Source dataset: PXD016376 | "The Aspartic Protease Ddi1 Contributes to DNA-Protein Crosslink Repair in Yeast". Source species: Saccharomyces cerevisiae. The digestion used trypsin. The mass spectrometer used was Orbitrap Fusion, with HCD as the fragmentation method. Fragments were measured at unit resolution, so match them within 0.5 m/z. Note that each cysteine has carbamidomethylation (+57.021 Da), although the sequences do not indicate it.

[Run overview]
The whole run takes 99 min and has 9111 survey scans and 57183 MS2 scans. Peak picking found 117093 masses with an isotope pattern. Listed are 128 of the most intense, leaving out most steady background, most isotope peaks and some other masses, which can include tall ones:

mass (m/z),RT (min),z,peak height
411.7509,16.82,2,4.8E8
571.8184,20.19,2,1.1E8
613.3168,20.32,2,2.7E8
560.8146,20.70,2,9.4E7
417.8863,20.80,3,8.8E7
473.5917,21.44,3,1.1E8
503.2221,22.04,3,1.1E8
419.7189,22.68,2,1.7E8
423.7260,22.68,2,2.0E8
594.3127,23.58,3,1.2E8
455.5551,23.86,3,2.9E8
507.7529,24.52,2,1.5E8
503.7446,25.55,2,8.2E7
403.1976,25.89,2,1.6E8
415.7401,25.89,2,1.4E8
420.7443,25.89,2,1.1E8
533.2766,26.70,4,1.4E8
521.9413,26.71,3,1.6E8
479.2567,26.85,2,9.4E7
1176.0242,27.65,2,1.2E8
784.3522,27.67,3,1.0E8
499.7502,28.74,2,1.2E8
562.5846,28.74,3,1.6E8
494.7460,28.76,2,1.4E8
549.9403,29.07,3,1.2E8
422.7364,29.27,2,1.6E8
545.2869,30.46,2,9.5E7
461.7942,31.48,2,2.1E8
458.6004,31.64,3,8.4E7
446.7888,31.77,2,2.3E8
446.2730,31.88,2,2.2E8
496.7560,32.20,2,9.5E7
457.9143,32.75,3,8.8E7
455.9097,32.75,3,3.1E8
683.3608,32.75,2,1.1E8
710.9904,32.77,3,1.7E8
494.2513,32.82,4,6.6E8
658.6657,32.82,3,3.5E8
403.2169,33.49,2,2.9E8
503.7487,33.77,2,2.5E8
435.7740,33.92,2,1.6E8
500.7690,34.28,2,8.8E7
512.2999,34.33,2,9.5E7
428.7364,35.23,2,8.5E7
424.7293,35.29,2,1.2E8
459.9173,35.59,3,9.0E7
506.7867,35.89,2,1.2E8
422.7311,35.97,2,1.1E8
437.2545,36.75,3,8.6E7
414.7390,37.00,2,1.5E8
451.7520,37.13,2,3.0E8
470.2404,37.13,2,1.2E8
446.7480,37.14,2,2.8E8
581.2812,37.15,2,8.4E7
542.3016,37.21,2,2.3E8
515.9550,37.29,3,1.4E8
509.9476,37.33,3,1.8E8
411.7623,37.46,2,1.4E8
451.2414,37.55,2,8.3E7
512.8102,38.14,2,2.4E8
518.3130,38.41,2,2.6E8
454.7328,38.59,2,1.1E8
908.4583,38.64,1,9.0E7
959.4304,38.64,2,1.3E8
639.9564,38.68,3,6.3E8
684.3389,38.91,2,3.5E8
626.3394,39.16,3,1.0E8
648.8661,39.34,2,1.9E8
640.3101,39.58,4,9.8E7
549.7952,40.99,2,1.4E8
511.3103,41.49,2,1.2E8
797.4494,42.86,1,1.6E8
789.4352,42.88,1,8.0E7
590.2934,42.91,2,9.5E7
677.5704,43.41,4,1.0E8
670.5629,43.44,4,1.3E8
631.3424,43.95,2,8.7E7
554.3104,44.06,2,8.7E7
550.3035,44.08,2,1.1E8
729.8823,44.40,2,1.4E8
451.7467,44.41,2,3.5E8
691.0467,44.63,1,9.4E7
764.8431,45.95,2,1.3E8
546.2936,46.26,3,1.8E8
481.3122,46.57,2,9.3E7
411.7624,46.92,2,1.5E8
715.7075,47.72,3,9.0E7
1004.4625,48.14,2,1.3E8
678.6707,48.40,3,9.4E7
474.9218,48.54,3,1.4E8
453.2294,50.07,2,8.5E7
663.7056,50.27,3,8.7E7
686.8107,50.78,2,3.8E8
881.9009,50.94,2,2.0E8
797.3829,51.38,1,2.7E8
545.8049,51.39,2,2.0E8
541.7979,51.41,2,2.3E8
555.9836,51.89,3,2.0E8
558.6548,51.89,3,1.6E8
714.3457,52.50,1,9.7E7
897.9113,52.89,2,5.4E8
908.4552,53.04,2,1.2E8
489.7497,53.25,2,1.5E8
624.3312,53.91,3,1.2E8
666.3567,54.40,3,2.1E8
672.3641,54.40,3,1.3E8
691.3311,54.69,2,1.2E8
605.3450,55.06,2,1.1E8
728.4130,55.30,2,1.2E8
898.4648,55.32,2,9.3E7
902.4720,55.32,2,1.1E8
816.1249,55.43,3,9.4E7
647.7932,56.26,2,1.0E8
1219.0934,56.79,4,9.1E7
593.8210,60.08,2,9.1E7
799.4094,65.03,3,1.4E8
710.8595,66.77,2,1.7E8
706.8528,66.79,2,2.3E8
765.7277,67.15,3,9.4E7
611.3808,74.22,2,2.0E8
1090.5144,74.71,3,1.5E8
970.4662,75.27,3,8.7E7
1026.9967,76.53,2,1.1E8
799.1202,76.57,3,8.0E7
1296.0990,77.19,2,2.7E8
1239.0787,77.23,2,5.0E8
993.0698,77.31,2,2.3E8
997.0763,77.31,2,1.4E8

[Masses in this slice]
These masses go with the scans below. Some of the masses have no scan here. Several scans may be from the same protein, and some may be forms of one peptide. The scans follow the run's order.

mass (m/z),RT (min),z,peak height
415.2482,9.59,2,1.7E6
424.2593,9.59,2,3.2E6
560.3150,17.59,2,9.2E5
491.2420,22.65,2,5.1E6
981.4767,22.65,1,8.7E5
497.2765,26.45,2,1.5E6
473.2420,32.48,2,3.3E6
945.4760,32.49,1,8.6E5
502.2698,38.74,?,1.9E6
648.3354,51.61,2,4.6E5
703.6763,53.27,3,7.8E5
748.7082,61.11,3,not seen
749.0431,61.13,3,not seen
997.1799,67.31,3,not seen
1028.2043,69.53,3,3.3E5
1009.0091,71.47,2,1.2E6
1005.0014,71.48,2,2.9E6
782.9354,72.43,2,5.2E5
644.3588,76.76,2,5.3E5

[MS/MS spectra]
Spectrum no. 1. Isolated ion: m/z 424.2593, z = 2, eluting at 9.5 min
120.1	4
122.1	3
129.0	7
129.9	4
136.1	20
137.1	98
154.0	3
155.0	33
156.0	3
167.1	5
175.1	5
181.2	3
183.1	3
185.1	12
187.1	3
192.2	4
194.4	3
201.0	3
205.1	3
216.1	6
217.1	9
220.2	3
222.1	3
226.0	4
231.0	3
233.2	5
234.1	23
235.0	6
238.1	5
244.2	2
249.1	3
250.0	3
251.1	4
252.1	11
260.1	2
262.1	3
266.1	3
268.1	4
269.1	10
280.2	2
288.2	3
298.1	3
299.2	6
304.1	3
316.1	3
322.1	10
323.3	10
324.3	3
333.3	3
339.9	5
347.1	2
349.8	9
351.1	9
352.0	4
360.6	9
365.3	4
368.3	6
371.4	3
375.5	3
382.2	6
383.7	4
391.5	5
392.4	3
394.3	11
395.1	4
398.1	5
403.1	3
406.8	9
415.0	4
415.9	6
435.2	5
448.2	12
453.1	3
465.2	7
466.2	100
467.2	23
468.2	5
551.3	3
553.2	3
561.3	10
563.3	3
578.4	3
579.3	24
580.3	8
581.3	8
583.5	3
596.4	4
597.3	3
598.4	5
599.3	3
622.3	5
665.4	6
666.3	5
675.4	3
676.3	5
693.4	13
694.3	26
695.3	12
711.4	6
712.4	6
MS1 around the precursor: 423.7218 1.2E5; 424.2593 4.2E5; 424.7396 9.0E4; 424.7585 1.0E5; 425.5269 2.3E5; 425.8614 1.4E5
What each peak is: 155.0 = y(1) +K(+8.01), 269.1 = y(2) +N, 382.2 = y(3) +L, 238.1 = b(2) +R(+10.01)A, 351.1 = b(3) +I, 466.2 = b(4) +D, 579.3 = b(5) +L, 693.4 = b(6) +N, 137.1 = y(1)-H2O, 252.1 = y(2)-NH3, 448.2 = b(4)-H2O, 561.3 = b(5)-H2O, 675.4 = b(6)-H2O, 676.3 = b(6)-NH3, 467.2 = b(4) isotope, 580.3 = b(5) isotope
Putative IDs:
* R(+10.01)AIDLNK(+8.01) (almost certain)
Source protein: Aconitate hydratase, mitochondrial (ACO1, P19414)

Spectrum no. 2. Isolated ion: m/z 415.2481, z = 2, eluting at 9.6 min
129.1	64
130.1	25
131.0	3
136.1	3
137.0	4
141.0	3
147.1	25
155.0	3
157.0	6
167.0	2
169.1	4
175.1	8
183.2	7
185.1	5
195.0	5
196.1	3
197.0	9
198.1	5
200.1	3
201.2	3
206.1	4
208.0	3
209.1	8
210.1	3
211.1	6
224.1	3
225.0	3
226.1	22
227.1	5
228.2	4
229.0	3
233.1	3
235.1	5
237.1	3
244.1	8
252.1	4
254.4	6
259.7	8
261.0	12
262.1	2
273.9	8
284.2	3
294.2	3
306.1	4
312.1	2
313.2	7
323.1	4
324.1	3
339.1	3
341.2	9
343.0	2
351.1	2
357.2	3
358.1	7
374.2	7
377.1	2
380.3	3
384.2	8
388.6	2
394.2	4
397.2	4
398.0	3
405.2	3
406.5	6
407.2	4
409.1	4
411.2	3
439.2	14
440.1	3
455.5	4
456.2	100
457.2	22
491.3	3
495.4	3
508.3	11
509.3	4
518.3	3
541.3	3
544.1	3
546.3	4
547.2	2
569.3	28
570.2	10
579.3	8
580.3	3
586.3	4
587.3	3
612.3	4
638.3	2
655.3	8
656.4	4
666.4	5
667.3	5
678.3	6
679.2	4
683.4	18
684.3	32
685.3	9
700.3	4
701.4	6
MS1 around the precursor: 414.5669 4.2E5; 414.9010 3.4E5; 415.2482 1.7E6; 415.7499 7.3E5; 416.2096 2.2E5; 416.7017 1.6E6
What each peak is: 147.1 = y(1) +K, 261.0 = y(2) +N, 374.2 = y(3) +L, 341.2 = b(3) +RAI, 456.2 = b(4) +D, 569.3 = b(5) +L, 683.4 = b(6) +N, 211.1 = b(2)-NH3, 323.1 = b(3)-H2O, 439.2 = b(4)-NH3, 129.1 = a(1), 200.1 = a(2), 313.2 = a(3), 440.1 = b(4)-NH3 isotope, 457.2 = b(4) isotope, 570.2 = b(5) isotope
Putative IDs:
* RAIDLNK (highly likely)
Source protein: Aconitate hydratase, mitochondrial (ACO1, P19414)

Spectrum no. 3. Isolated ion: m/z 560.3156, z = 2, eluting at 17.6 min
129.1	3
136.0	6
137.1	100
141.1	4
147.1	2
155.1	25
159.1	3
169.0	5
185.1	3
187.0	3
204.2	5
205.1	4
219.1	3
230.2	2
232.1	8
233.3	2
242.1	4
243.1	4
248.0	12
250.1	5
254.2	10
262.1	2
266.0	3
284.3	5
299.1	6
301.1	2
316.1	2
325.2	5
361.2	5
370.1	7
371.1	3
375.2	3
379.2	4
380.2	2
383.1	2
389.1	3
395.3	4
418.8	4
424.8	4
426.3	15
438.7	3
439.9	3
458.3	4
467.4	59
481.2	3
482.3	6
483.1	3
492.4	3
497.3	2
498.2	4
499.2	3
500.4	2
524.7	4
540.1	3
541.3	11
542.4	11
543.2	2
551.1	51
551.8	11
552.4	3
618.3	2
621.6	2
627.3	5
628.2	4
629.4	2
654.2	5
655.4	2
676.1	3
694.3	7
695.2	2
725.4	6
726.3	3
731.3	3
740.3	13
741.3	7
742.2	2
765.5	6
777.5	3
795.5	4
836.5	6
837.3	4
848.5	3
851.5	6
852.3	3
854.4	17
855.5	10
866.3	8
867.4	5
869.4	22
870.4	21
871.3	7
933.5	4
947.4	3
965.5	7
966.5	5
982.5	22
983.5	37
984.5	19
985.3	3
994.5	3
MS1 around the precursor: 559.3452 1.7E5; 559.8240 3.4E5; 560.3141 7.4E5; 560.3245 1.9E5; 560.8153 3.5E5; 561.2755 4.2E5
What each peak is: 155.1 = y(1) +K(+8.01), 254.2 = y(2) +V, 325.2 = y(3) +A, 426.3 = y(4) +T, 541.3 = y(5) +D, 725.4 = y(7) +AL, 854.4 = y(8) +E, 983.5 = y(9) +E, 266.0 = b(2) +K(+8.01)E, 395.3 = b(3) +E, 694.3 = b(6) +ALD, 795.5 = b(7) +T, 866.3 = b(8) +A, 137.1 = y(1)-H2O, 836.5 = y(8)-H2O, 248.0 = b(2)-H2O, 848.5 = b(8)-H2O, 947.4 = b(9)-H2O, 551.1 = p-H2O^2, 695.2 = b(6) isotope, 726.3 = y(7) isotope, 855.5 = y(8) isotope, 867.4 = b(8) isotope, 984.5 = y(9) isotope
Putative IDs:
* K(+8.01)EEALDTAVK(+8.01) (almost certain)
Source protein: Protein SCP160 (SCP160, P06105)

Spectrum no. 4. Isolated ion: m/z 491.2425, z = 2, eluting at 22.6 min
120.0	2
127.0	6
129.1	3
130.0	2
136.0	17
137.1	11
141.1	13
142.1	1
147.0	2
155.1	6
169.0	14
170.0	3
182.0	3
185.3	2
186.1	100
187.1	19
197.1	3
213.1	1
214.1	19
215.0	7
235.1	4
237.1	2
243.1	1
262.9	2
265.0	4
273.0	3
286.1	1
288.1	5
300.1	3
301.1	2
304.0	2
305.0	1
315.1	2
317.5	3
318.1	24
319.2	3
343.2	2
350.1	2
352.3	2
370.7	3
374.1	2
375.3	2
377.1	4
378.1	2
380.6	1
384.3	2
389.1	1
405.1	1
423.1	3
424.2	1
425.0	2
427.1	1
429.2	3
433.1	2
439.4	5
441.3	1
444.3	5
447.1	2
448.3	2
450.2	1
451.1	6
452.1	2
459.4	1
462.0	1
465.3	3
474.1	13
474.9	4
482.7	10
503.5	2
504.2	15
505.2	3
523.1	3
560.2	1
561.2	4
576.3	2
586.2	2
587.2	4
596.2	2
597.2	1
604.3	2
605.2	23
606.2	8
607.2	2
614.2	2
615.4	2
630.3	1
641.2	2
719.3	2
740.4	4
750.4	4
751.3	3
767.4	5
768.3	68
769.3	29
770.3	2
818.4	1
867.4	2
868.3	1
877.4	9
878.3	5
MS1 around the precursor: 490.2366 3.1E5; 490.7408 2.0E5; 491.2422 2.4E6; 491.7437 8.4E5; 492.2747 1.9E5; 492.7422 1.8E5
What each peak is: 155.1 = y(1) +K(+8.01), 318.1 = y(2) +Y, 447.1 = y(3) +E, 504.2 = y(4) +G, 605.2 = y(5) +T, 768.3 = y(6) +Y, 867.4 = y(7) +V, 214.1 = b(2) +NV, 377.1 = b(3) +Y, 300.1 = y(2)-H2O, 429.2 = y(3)-H2O, 587.2 = y(5)-H2O, 750.4 = y(6)-H2O, 197.1 = b(2)-NH3, 186.1 = a(2), 136.0 = Y immonium, 505.2 = y(4) isotope, 606.2 = y(5) isotope, 769.3 = y(6) isotope, 868.3 = y(7) isotope
Putative IDs:
* NVYTGEYK(+8.01) (almost certain)
Source protein: Aconitate hydratase, mitochondrial (ACO1, P19414)

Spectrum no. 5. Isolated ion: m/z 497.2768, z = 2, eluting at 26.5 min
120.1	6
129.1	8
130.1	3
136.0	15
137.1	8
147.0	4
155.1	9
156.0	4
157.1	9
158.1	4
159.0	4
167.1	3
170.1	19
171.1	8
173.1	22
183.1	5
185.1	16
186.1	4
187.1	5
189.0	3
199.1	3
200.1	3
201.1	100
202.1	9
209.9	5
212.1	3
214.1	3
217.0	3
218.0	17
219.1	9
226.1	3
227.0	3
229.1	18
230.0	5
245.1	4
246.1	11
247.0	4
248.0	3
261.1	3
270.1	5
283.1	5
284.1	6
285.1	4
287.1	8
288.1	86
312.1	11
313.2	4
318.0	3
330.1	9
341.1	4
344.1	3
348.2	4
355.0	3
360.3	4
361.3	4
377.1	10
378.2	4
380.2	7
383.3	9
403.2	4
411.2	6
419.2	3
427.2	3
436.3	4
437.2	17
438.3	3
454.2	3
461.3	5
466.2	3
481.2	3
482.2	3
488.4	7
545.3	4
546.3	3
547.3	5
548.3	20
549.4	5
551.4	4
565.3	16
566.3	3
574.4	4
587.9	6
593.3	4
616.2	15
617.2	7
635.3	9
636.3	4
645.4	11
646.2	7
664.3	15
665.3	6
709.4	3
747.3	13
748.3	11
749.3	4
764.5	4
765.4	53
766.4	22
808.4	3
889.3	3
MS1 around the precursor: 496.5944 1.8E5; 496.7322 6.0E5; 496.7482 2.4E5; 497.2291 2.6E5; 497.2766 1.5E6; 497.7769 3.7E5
What each peak is: 155.1 = y(1) +K(+8.01), 283.1 = y(2) +Q, 380.2 = y(3) +P, 437.2 = y(4) +G, 565.3 = y(5) +Q, 664.3 = y(6) +V, 765.4 = y(7) +T, 383.3 = y(7)^2, 229.1 = b(2) +DI, 330.1 = b(3) +T, 548.3 = y(5)-NH3, 747.3 = y(7)-H2O, 312.1 = b(3)-H2O, 411.2 = b(4)-H2O, 201.1 = a(2), 438.3 = y(4) isotope, 549.4 = y(5)-NH3 isotope, 566.3 = y(5) isotope, 665.3 = y(6) isotope, 766.4 = y(7) isotope
Putative IDs:
* DITVQGPQK(+8.01) (almost certain)
Source protein: Protein SCP160 (SCP160, P06105)

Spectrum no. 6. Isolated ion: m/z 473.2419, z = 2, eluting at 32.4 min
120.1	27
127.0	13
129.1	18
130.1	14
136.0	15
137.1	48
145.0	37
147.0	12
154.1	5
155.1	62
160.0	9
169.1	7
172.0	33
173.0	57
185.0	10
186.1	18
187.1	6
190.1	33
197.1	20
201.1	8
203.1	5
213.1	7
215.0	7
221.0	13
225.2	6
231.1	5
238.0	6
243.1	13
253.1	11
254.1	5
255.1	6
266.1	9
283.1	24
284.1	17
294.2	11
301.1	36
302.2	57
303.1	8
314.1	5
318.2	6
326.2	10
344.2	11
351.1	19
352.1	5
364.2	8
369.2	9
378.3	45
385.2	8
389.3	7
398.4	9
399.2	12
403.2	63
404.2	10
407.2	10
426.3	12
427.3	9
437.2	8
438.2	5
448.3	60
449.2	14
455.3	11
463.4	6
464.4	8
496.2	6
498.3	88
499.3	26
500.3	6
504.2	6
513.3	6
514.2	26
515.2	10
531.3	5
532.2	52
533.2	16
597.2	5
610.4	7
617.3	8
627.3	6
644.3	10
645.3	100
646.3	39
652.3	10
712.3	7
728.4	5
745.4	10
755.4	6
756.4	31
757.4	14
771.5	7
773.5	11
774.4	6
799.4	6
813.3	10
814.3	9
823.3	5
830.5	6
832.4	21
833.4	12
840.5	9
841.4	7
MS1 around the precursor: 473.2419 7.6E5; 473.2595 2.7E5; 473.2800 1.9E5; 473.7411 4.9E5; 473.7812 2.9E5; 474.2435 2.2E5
What each peak is: 155.1 = y(1) +K(+8.01), 302.2 = y(2) +F, 403.2 = y(3) +T, 532.2 = y(4) +E, 645.3 = y(5) +L, 773.5 = y(6) +Q, 830.5 = y(7) +G, 173.0 = b(2) +DG, 301.1 = b(3) +Q, 644.3 = b(6) +LET, 137.1 = y(1)-H2O, 385.2 = y(3)-H2O, 514.2 = y(4)-H2O, 755.4 = y(6)-H2O, 283.1 = b(3)-H2O, 145.0 = a(2), 120.1 = F immonium, 404.2 = y(3) isotope, 533.2 = y(4) isotope, 646.3 = y(5) isotope
Putative IDs:
* DGQLETFK(+8.01) (almost certain)
Source protein: Aconitate hydratase, mitochondrial (ACO1, P19414)

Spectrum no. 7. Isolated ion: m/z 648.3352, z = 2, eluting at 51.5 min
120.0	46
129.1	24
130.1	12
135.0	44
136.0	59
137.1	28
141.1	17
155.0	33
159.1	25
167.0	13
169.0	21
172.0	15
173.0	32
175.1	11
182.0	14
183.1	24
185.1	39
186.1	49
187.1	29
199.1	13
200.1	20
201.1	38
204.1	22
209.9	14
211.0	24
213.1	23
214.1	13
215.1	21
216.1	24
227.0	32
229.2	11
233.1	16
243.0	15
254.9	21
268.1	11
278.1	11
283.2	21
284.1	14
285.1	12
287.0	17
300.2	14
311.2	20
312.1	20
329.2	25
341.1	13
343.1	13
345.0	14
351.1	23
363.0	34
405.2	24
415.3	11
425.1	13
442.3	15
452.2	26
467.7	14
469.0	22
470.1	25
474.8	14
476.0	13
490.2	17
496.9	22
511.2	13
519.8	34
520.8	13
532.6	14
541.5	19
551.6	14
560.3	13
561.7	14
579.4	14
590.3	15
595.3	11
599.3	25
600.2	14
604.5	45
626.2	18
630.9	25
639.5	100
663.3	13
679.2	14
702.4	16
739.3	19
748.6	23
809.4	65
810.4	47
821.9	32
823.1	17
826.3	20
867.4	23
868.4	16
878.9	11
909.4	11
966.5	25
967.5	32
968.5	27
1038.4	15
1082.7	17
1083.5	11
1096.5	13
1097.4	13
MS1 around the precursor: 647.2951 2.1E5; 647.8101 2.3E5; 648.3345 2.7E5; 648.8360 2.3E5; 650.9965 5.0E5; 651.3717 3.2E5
What each peak is: 204.1 = y(2) +GK, 351.1 = y(3) +F, 452.2 = y(4) +T, 599.3 = y(5) +F, 809.4 = y(7) +PL, 967.5 = y(9) +GT, 1096.5 = y(10) +E, 200.1 = b(2) +QA, 329.2 = b(3) +E, 129.1 = y(1)-H2O, 186.1 = y(2)-H2O, 182.0 = b(2)-H2O, 183.1 = b(2)-NH3, 311.2 = b(3)-H2O, 470.1 = b(5)-NH3, 826.3 = b(8)-H2O, 172.0 = a(2), 639.5 = p-H2O^2, 120.0 = F immonium
Putative IDs:
* QAEGTPLFTFGK (almost certain)
Source protein: Nucleoporin NUP1 (NUP1, P20676)

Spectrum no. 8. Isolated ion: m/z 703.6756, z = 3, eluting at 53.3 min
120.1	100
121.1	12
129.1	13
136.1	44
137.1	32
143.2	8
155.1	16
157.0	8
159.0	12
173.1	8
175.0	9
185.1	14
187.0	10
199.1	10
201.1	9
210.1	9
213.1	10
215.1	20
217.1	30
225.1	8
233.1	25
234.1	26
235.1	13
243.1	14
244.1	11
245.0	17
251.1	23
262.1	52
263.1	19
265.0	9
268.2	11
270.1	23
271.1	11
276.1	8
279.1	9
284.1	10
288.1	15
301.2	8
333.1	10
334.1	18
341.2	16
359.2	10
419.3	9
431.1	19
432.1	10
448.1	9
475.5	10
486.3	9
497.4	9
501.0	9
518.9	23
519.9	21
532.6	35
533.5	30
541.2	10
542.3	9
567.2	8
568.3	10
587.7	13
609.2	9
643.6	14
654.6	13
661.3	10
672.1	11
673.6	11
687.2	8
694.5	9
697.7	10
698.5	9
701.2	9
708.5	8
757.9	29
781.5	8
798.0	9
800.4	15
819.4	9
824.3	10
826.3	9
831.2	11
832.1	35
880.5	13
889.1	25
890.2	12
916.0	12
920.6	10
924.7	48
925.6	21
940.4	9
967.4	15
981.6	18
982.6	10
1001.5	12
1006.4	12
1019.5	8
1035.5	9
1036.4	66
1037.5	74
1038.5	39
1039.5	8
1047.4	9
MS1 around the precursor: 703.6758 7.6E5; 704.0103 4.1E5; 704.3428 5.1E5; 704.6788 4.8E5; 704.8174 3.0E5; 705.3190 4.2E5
What each peak is: 155.1 = y(1) +K(+8.01), 268.2 = y(2) +I, 532.6 = y(4) +TY, 661.3 = y(5) +E, 824.3 = y(6) +Y, 1036.4 = y(8) +PD, 518.9 = y(8)^2, 757.9 = y(12)^2, 889.1 = y(14)^2 +DF, 924.7 = y(15)^2 +A, 981.6 = y(16)^2 +N, 262.1 = b(2) +FN, 333.1 = b(3) +A, 448.1 = b(4) +D, 234.1 = a(2), 431.1 = y(3) or b(4)-NH3, 120.1 = F immonium, 136.1 = Y immonium
Putative IDs:
* FNADFIDNK(+8.01)PDYETYIK(+8.01) (almost certain)
Source protein: SAGA complex/NuA4 acetyltransferase complex subunit TRA1 (TRA1, P38811)

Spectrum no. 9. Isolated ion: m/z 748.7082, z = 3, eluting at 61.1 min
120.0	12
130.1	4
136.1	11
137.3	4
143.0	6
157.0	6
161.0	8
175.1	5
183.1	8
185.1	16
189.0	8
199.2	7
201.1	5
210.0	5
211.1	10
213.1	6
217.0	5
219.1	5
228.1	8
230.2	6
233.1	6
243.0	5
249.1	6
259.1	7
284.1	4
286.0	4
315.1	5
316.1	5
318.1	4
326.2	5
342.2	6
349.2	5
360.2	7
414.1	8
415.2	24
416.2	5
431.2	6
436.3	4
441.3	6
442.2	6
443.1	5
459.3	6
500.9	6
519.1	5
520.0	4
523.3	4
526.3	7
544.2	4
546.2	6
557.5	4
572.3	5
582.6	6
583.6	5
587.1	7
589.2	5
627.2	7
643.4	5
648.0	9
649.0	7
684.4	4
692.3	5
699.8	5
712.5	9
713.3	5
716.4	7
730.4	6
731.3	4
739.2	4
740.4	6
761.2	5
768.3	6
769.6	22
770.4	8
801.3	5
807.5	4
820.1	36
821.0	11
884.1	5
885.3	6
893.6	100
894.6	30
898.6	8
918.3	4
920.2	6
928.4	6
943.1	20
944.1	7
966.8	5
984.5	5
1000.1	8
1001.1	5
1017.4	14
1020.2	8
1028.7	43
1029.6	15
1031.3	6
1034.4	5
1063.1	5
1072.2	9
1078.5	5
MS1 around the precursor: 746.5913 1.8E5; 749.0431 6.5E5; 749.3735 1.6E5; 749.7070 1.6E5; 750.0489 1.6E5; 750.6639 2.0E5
What each peak is: 175.1 = y(1) +R, 769.6 = y(12)^2, 820.1 = y(13)^2 +T, 893.6 = y(14)^2 +F, 943.1 = y(15)^2 +V, 1028.7 = y(17)^2 +GN, 1072.2 = y(18)^2 +S, 189.0 = b(2) +TS, 360.2 = b(4) +GN, 459.3 = b(5) +V, 228.1 = b(3)-H2O, 161.0 = a(2), 120.0 = F immonium, 136.1 = Y immonium
Putative IDs:
* TSGNVFTLEMLPSRFPYER (almost certain)
Source protein: SAGA complex/NuA4 acetyltransferase complex subunit TRA1 (TRA1, P38811)

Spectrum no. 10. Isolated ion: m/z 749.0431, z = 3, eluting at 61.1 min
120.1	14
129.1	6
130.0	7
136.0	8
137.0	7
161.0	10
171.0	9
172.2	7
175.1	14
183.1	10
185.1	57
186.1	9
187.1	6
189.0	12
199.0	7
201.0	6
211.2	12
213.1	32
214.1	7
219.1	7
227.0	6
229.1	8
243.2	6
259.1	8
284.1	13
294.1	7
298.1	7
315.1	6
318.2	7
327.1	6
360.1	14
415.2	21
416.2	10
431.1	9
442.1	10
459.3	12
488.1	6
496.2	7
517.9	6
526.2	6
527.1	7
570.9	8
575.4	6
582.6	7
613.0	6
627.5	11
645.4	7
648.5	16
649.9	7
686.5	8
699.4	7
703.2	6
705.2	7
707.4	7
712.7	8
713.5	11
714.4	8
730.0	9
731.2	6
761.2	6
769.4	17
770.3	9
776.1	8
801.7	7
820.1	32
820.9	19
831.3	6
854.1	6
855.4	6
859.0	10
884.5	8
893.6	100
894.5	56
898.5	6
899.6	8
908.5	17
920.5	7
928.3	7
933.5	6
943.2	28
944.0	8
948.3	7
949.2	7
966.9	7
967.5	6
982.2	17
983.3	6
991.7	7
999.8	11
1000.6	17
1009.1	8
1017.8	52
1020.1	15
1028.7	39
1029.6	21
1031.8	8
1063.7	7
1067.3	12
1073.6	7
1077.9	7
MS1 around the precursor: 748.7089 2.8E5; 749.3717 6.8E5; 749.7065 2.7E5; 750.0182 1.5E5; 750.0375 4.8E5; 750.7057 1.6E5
What each peak is: 175.1 = y(1) +R, 648.5 = y(10)^2, 769.4 = y(12)^2 +LE, 820.1 = y(13)^2 +T, 893.6 = y(14)^2 +F, 943.2 = y(15)^2 +V, 999.8 = y(16)^2 +N, 1028.7 = y(17)^2 +G, 189.0 = b(2) +TS, 360.1 = b(4) +GN, 459.3 = b(5) +V, 707.4 = b(7) +FT, 171.0 = b(2)-H2O, 442.1 = b(5)-NH3, 161.0 = a(2), 120.1 = F immonium, 136.0 = Y immonium
Putative IDs:
* TSGNVFTLEMLPSRFPYER at M+1 (almost certain)
Source protein: SAGA complex/NuA4 acetyltransferase complex subunit TRA1 (TRA1, P38811)

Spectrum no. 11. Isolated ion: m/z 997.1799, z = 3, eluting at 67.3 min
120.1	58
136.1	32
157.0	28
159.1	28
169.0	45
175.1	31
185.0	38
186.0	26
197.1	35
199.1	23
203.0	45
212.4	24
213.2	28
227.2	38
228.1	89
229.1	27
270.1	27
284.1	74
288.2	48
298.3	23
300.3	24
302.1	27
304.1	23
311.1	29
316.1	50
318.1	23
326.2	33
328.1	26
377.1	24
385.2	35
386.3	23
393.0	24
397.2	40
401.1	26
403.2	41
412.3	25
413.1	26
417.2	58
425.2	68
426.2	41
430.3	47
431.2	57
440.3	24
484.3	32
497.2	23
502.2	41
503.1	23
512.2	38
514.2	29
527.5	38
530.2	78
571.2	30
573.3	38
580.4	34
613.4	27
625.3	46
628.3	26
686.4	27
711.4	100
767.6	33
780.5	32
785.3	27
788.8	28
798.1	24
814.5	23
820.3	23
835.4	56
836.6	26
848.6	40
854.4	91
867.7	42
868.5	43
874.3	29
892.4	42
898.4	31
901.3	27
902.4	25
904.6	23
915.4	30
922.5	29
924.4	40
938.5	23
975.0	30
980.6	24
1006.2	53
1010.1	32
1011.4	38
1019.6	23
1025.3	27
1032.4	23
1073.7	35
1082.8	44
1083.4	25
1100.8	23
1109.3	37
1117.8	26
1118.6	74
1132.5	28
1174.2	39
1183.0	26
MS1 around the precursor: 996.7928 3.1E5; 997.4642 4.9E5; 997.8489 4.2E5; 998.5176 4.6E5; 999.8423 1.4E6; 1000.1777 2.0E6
What each peak is: 288.2 = y(2) +LR, 425.2 = y(3) +H, 213.2 = y(3)^2, 625.3 = y(5) +SL, 835.4 = y(7) +PI, 922.5 = y(8) +S, 975.0 = y(18)^2, 1082.8 = y(20)^2 +DT, 892.4 = y(25)^3, 203.0 = b(2) +SD, 316.1 = b(3) +I, 185.0 = b(2)-H2O, 413.1 = b(4)-NH3, 175.1 = y(1) or a(2), 854.4 = y(24)^3 or b(17)-H2O^2, 1183.0 = b(23)^2 or y(22)^2, 836.6 = y(7) isotope
Putative IDs:
* SDINPVEADTTAIIVDANNNSPISLHLR (almost certain)
Source protein: SAGA complex/NuA4 acetyltransferase complex subunit TRA1 (TRA1, P38811)

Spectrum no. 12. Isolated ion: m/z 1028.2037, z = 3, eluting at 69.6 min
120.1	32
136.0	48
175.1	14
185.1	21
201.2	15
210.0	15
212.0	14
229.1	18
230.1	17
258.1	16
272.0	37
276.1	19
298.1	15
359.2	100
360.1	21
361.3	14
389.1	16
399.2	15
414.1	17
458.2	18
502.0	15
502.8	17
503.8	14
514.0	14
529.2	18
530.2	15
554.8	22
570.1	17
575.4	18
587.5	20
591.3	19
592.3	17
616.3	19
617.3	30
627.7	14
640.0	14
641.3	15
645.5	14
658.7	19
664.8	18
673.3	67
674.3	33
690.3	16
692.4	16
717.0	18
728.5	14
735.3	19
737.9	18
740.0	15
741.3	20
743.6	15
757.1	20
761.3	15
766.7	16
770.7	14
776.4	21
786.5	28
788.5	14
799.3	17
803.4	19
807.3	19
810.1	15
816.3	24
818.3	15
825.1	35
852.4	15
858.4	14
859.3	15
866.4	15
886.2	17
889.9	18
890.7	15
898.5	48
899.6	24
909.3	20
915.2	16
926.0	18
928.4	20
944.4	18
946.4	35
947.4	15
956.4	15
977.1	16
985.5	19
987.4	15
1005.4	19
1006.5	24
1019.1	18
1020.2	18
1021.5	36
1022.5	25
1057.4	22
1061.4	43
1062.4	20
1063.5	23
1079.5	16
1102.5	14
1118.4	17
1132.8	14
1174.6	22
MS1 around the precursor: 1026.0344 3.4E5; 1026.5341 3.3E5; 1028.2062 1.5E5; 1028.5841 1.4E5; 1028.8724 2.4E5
What each peak is: 175.1 = y(1) +R, 272.0 = y(2) +P, 359.2 = y(3) +S, 458.2 = y(4) +V, 529.2 = y(5) +A, 616.3 = y(6) +S, 673.3 = y(7) +G, 786.5 = y(8) +I, 946.4 = y(9) +C, 1061.4 = y(10) +D, 1174.6 = y(11) +L, 1021.5 = b(10), 825.1 = b(16)^2, 898.5 = b(17)^2 +F, 928.4 = y(9)-H2O, 120.1 = F immonium, 674.3 = y(7) isotope, 947.4 = y(9) isotope, 1022.5 = b(10) isotope, 1062.4 = y(10) isotope
Putative IDs:
* VAQLGHLNSTPTVTTQFILDCIGSAVSPR (almost certain)
Source protein: SAGA complex/NuA4 acetyltransferase complex subunit TRA1 (TRA1, P38811)

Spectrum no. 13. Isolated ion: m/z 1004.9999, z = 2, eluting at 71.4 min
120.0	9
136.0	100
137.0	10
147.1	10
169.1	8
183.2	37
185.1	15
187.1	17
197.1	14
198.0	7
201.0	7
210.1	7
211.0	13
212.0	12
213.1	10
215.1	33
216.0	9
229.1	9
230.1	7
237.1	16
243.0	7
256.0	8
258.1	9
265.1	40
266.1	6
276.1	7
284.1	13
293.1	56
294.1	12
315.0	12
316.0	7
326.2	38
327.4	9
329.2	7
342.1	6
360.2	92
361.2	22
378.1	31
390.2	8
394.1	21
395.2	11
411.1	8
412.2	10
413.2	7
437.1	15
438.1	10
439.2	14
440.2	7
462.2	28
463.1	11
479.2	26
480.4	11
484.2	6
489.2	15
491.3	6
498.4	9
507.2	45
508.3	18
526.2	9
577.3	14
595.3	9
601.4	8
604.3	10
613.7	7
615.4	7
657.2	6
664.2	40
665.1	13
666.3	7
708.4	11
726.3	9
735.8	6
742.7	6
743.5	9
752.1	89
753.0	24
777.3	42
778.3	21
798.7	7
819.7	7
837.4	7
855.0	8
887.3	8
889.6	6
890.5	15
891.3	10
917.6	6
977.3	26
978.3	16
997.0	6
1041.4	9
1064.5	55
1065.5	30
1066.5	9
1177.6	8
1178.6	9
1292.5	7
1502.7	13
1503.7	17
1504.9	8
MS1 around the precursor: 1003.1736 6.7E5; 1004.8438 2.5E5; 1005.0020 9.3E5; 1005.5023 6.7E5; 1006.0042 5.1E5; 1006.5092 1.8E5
What each peak is: 147.1 = y(1) +K, 276.1 = y(2) +E, 462.2 = y(4) +GE, 577.3 = y(5) +D, 664.2 = y(6) +S, 777.3 = y(7) +L, 890.5 = y(8) +I, 977.3 = y(9) +S, 1064.5 = y(10) +S, 1177.6 = y(11) +L, 1292.5 = y(12) +D, 1502.7 = y(14) +PI, 752.1 = y(14)^2, 215.1 = b(2) +LT, 378.1 = b(3) +Y, 507.2 = b(4) +E, 604.3 = b(5) +P, 258.1 = y(2)-H2O, 197.1 = b(2)-H2O, 360.2 = b(3)-H2O, 489.2 = b(4)-H2O, 187.1 = a(2), 479.2 = a(4), 136.0 = Y immonium, 361.2 = b(3)-H2O isotope, 463.1 = y(4) isotope, 508.3 = b(4) isotope, 665.1 = y(6) isotope, 778.3 = y(7) isotope, 891.3 = y(8) isotope, 978.3 = y(9) isotope, 1065.5 = y(10) isotope
Putative IDs:
* LTYEPIDLSSILSDGEEK (almost certain)
Source protein: Protein SCP160 (SCP160, P06105)

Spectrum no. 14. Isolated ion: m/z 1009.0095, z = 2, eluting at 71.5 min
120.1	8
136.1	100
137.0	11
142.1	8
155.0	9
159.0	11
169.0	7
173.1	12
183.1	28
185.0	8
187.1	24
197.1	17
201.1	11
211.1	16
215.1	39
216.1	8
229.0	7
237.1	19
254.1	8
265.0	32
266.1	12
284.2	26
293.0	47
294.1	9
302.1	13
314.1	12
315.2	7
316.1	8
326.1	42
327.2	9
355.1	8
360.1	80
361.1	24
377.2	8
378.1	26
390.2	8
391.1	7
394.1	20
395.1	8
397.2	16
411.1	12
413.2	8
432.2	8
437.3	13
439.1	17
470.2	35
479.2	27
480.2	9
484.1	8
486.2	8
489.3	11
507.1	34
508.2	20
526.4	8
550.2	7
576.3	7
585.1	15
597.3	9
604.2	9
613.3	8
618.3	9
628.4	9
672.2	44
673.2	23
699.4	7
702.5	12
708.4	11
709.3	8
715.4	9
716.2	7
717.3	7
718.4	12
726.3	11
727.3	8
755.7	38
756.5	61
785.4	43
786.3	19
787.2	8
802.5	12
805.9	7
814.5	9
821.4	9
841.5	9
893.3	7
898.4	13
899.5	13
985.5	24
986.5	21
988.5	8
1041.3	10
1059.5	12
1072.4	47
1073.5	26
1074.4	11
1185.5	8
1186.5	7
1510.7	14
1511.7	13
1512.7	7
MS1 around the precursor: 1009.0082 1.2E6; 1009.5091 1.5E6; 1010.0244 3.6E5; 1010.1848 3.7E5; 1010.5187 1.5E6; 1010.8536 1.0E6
Against scan 13, the neutral mass is about 8.02 Da heavier. The peaks in common include that scan's b(2), b(3), b(4) and b(5). Shifted by that mass: that scan's y(1) to 155.0, y(2) to 284.2, y(4) to 470.2, y(5) to 585.1, y(6) to 672.2.
What each peak is: 155.0 = y(1) +K(+8.01), 284.2 = y(2) +E, 413.2 = y(3) +E, 470.2 = y(4) +G, 585.1 = y(5) +D, 672.2 = y(6) +S, 785.4 = y(7) +L, 898.4 = y(8) +I, 985.5 = y(9) +S, 1072.4 = y(10) +S, 1185.5 = y(11) +L, 1510.7 = y(14) +PID, 755.7 = y(14)^2, 215.1 = b(2) +LT, 378.1 = b(3) +Y, 507.1 = b(4) +E, 604.2 = b(5) +P, 717.3 = b(6) +I, 197.1 = b(2)-H2O, 360.1 = b(3)-H2O, 489.3 = b(4)-H2O, 699.4 = b(6)-H2O, 187.1 = a(2), 479.2 = a(4), 576.3 = a(5), 136.1 = Y immonium, 361.1 = b(3)-H2O isotope, 673.2 = y(6) isotope, 786.3 = y(7) isotope, 1073.5 = y(10) isotope, 1186.5 = y(11) isotope, 1511.7 = y(14) isotope
Putative IDs:
* LTYEPIDLSSILSDGEEK(+8.01) (almost certain)
Source protein: Protein SCP160 (SCP160, P06105)

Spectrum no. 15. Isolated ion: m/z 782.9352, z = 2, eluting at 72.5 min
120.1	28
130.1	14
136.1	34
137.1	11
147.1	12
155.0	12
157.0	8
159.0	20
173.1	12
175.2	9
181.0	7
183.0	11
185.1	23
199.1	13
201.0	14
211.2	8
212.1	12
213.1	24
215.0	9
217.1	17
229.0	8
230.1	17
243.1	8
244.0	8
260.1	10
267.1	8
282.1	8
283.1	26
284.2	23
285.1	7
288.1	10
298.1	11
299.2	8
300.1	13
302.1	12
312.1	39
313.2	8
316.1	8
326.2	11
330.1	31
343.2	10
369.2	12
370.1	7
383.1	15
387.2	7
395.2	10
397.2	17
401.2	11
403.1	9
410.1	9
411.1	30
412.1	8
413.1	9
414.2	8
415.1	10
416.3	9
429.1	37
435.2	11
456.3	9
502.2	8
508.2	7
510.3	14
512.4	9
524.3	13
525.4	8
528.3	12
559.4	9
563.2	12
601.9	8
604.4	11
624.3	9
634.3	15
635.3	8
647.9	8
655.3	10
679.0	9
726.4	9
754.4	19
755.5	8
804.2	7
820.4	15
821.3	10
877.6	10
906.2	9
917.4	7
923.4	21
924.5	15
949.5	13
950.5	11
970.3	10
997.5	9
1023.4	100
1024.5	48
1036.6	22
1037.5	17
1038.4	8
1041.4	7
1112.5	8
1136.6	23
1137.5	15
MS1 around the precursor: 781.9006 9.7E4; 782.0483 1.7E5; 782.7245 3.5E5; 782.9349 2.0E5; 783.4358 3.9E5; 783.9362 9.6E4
What each peak is: 147.1 = y(1) +K, 260.1 = y(2) +I, 726.4 = y(6), 413.1 = y(7)^2 +V, 1023.4 = y(9) +PT, 512.4 = y(9)^2, 1136.6 = y(10) +L, 217.1 = b(2) +ES, 330.1 = b(3) +I, 429.1 = b(4) +V, 243.1 = y(2)-NH3, 312.1 = b(3)-H2O, 411.1 = b(4)-H2O, 524.3 = b(5)-H2O, 302.1 = a(3), 401.2 = a(4), 120.1 = F immonium, 412.1 = b(4)-H2O isotope, 1024.5 = y(9) isotope, 1137.5 = y(10) isotope
Putative IDs:
* ESIVLPTVGFDFIK (almost certain)
Source protein: Nucleoporin NUP1 (NUP1, P20676)

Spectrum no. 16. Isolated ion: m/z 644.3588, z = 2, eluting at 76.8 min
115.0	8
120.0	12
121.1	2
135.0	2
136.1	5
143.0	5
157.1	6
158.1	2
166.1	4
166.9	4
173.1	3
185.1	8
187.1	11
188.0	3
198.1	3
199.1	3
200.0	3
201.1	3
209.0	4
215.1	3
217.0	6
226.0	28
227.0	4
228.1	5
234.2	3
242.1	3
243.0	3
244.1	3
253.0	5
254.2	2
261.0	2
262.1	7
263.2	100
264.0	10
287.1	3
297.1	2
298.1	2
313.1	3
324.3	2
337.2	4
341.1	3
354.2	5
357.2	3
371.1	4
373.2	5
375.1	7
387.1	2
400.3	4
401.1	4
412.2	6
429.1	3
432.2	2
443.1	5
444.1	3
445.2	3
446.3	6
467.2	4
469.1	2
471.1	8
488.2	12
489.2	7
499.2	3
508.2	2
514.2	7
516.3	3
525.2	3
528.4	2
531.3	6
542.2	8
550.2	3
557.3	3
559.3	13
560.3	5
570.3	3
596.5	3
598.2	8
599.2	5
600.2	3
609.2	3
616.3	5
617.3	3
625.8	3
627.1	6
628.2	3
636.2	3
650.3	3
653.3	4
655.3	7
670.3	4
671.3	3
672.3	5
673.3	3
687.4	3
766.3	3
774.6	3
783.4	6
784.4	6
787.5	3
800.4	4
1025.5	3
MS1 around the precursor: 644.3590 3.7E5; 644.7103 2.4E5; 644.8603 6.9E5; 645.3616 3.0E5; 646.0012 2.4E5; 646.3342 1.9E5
What each peak is: 166.1 = y(1) +F, 263.2 = y(2) +P, 488.2 = y(4) +PQ, 616.3 = y(5) +Q, 185.1 = b(2) +AL, 446.3 = b(4) +FN, 559.3 = b(5) +L, 672.3 = b(6) +L, 800.4 = b(7) +Q, 1025.5 = b(9) +PQ, 373.2 = y(3)-H2O, 471.1 = y(4)-NH3, 429.1 = b(4)-NH3, 542.2 = b(5)-NH3, 655.3 = b(6)-NH3, 157.1 = a(2), 120.0 = F immonium, 560.3 = b(5) isotope, 673.3 = b(6) isotope
Putative IDs:
* ALFNLLQPQPF (almost certain)
Source protein: SAGA complex/NuA4 acetyltransferase complex subunit TRA1 (TRA1, P38811)

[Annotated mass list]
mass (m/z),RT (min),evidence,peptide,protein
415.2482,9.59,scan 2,RAIDLNK,ACO1
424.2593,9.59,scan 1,R(+10.01)AIDLNK(+8.01),ACO1
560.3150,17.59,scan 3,K(+8.01)EEALDTAVK(+8.01),SCP160
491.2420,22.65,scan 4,NVYTGEYK(+8.01),ACO1
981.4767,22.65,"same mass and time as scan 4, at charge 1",NVYTGEYK(+8.01),ACO1
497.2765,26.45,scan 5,DITVQGPQK(+8.01),SCP160
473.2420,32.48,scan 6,DGQLETFK(+8.01),ACO1
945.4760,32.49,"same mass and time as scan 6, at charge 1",DGQLETFK(+8.01),ACO1
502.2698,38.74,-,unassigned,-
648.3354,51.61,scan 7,QAEGTPLFTFGK,NUP1
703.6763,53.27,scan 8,FNADFIDNK(+8.01)PDYETYIK(+8.01),TRA1
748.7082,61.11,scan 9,TSGNVFTLEMLPSRFPYER,TRA1
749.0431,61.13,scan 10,TSGNVFTLEMLPSRFPYER at M+1,TRA1
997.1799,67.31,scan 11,SDINPVEADTTAIIVDANNNSPISLHLR,TRA1
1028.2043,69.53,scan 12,VAQLGHLNSTPTVTTQFILDCIGSAVSPR,TRA1
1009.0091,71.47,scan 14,LTYEPIDLSSILSDGEEK(+8.01),SCP160
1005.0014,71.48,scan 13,LTYEPIDLSSILSDGEEK,SCP160
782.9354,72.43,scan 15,ESIVLPTVGFDFIK,NUP1
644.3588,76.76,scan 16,ALFNLLQPQPF,TRA1

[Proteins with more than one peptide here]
- Scans 1, 2, 4 and 6: 3 peptides of Aconitate hydratase, mitochondrial (ACO1, P19414). These scans cover residues 138-144, 427-434 and 631-638 of its 778 residues.
- Scans 3, 5, 13 and 14: 3 peptides of Protein SCP160 (SCP160, P06105). These scans cover residues 912-920, 1100-1117 and 1130-1139 of its 1222 residues.
- Scans 7 and 15: 2 peptides of Nucleoporin NUP1 (NUP1, P20676). These scans cover residues 327-340 and 518-529 of its 1076 residues.
- Scans 8, 9, 10, 11, 12 and 16: 5 peptides of SAGA complex/NuA4 acetyltransferase complex subunit TRA1 (TRA1, P38811). These scans cover residues 927-937, 2066-2093, 3296-3312, 3577-3595 and 3703-3731 of its 3744 residues.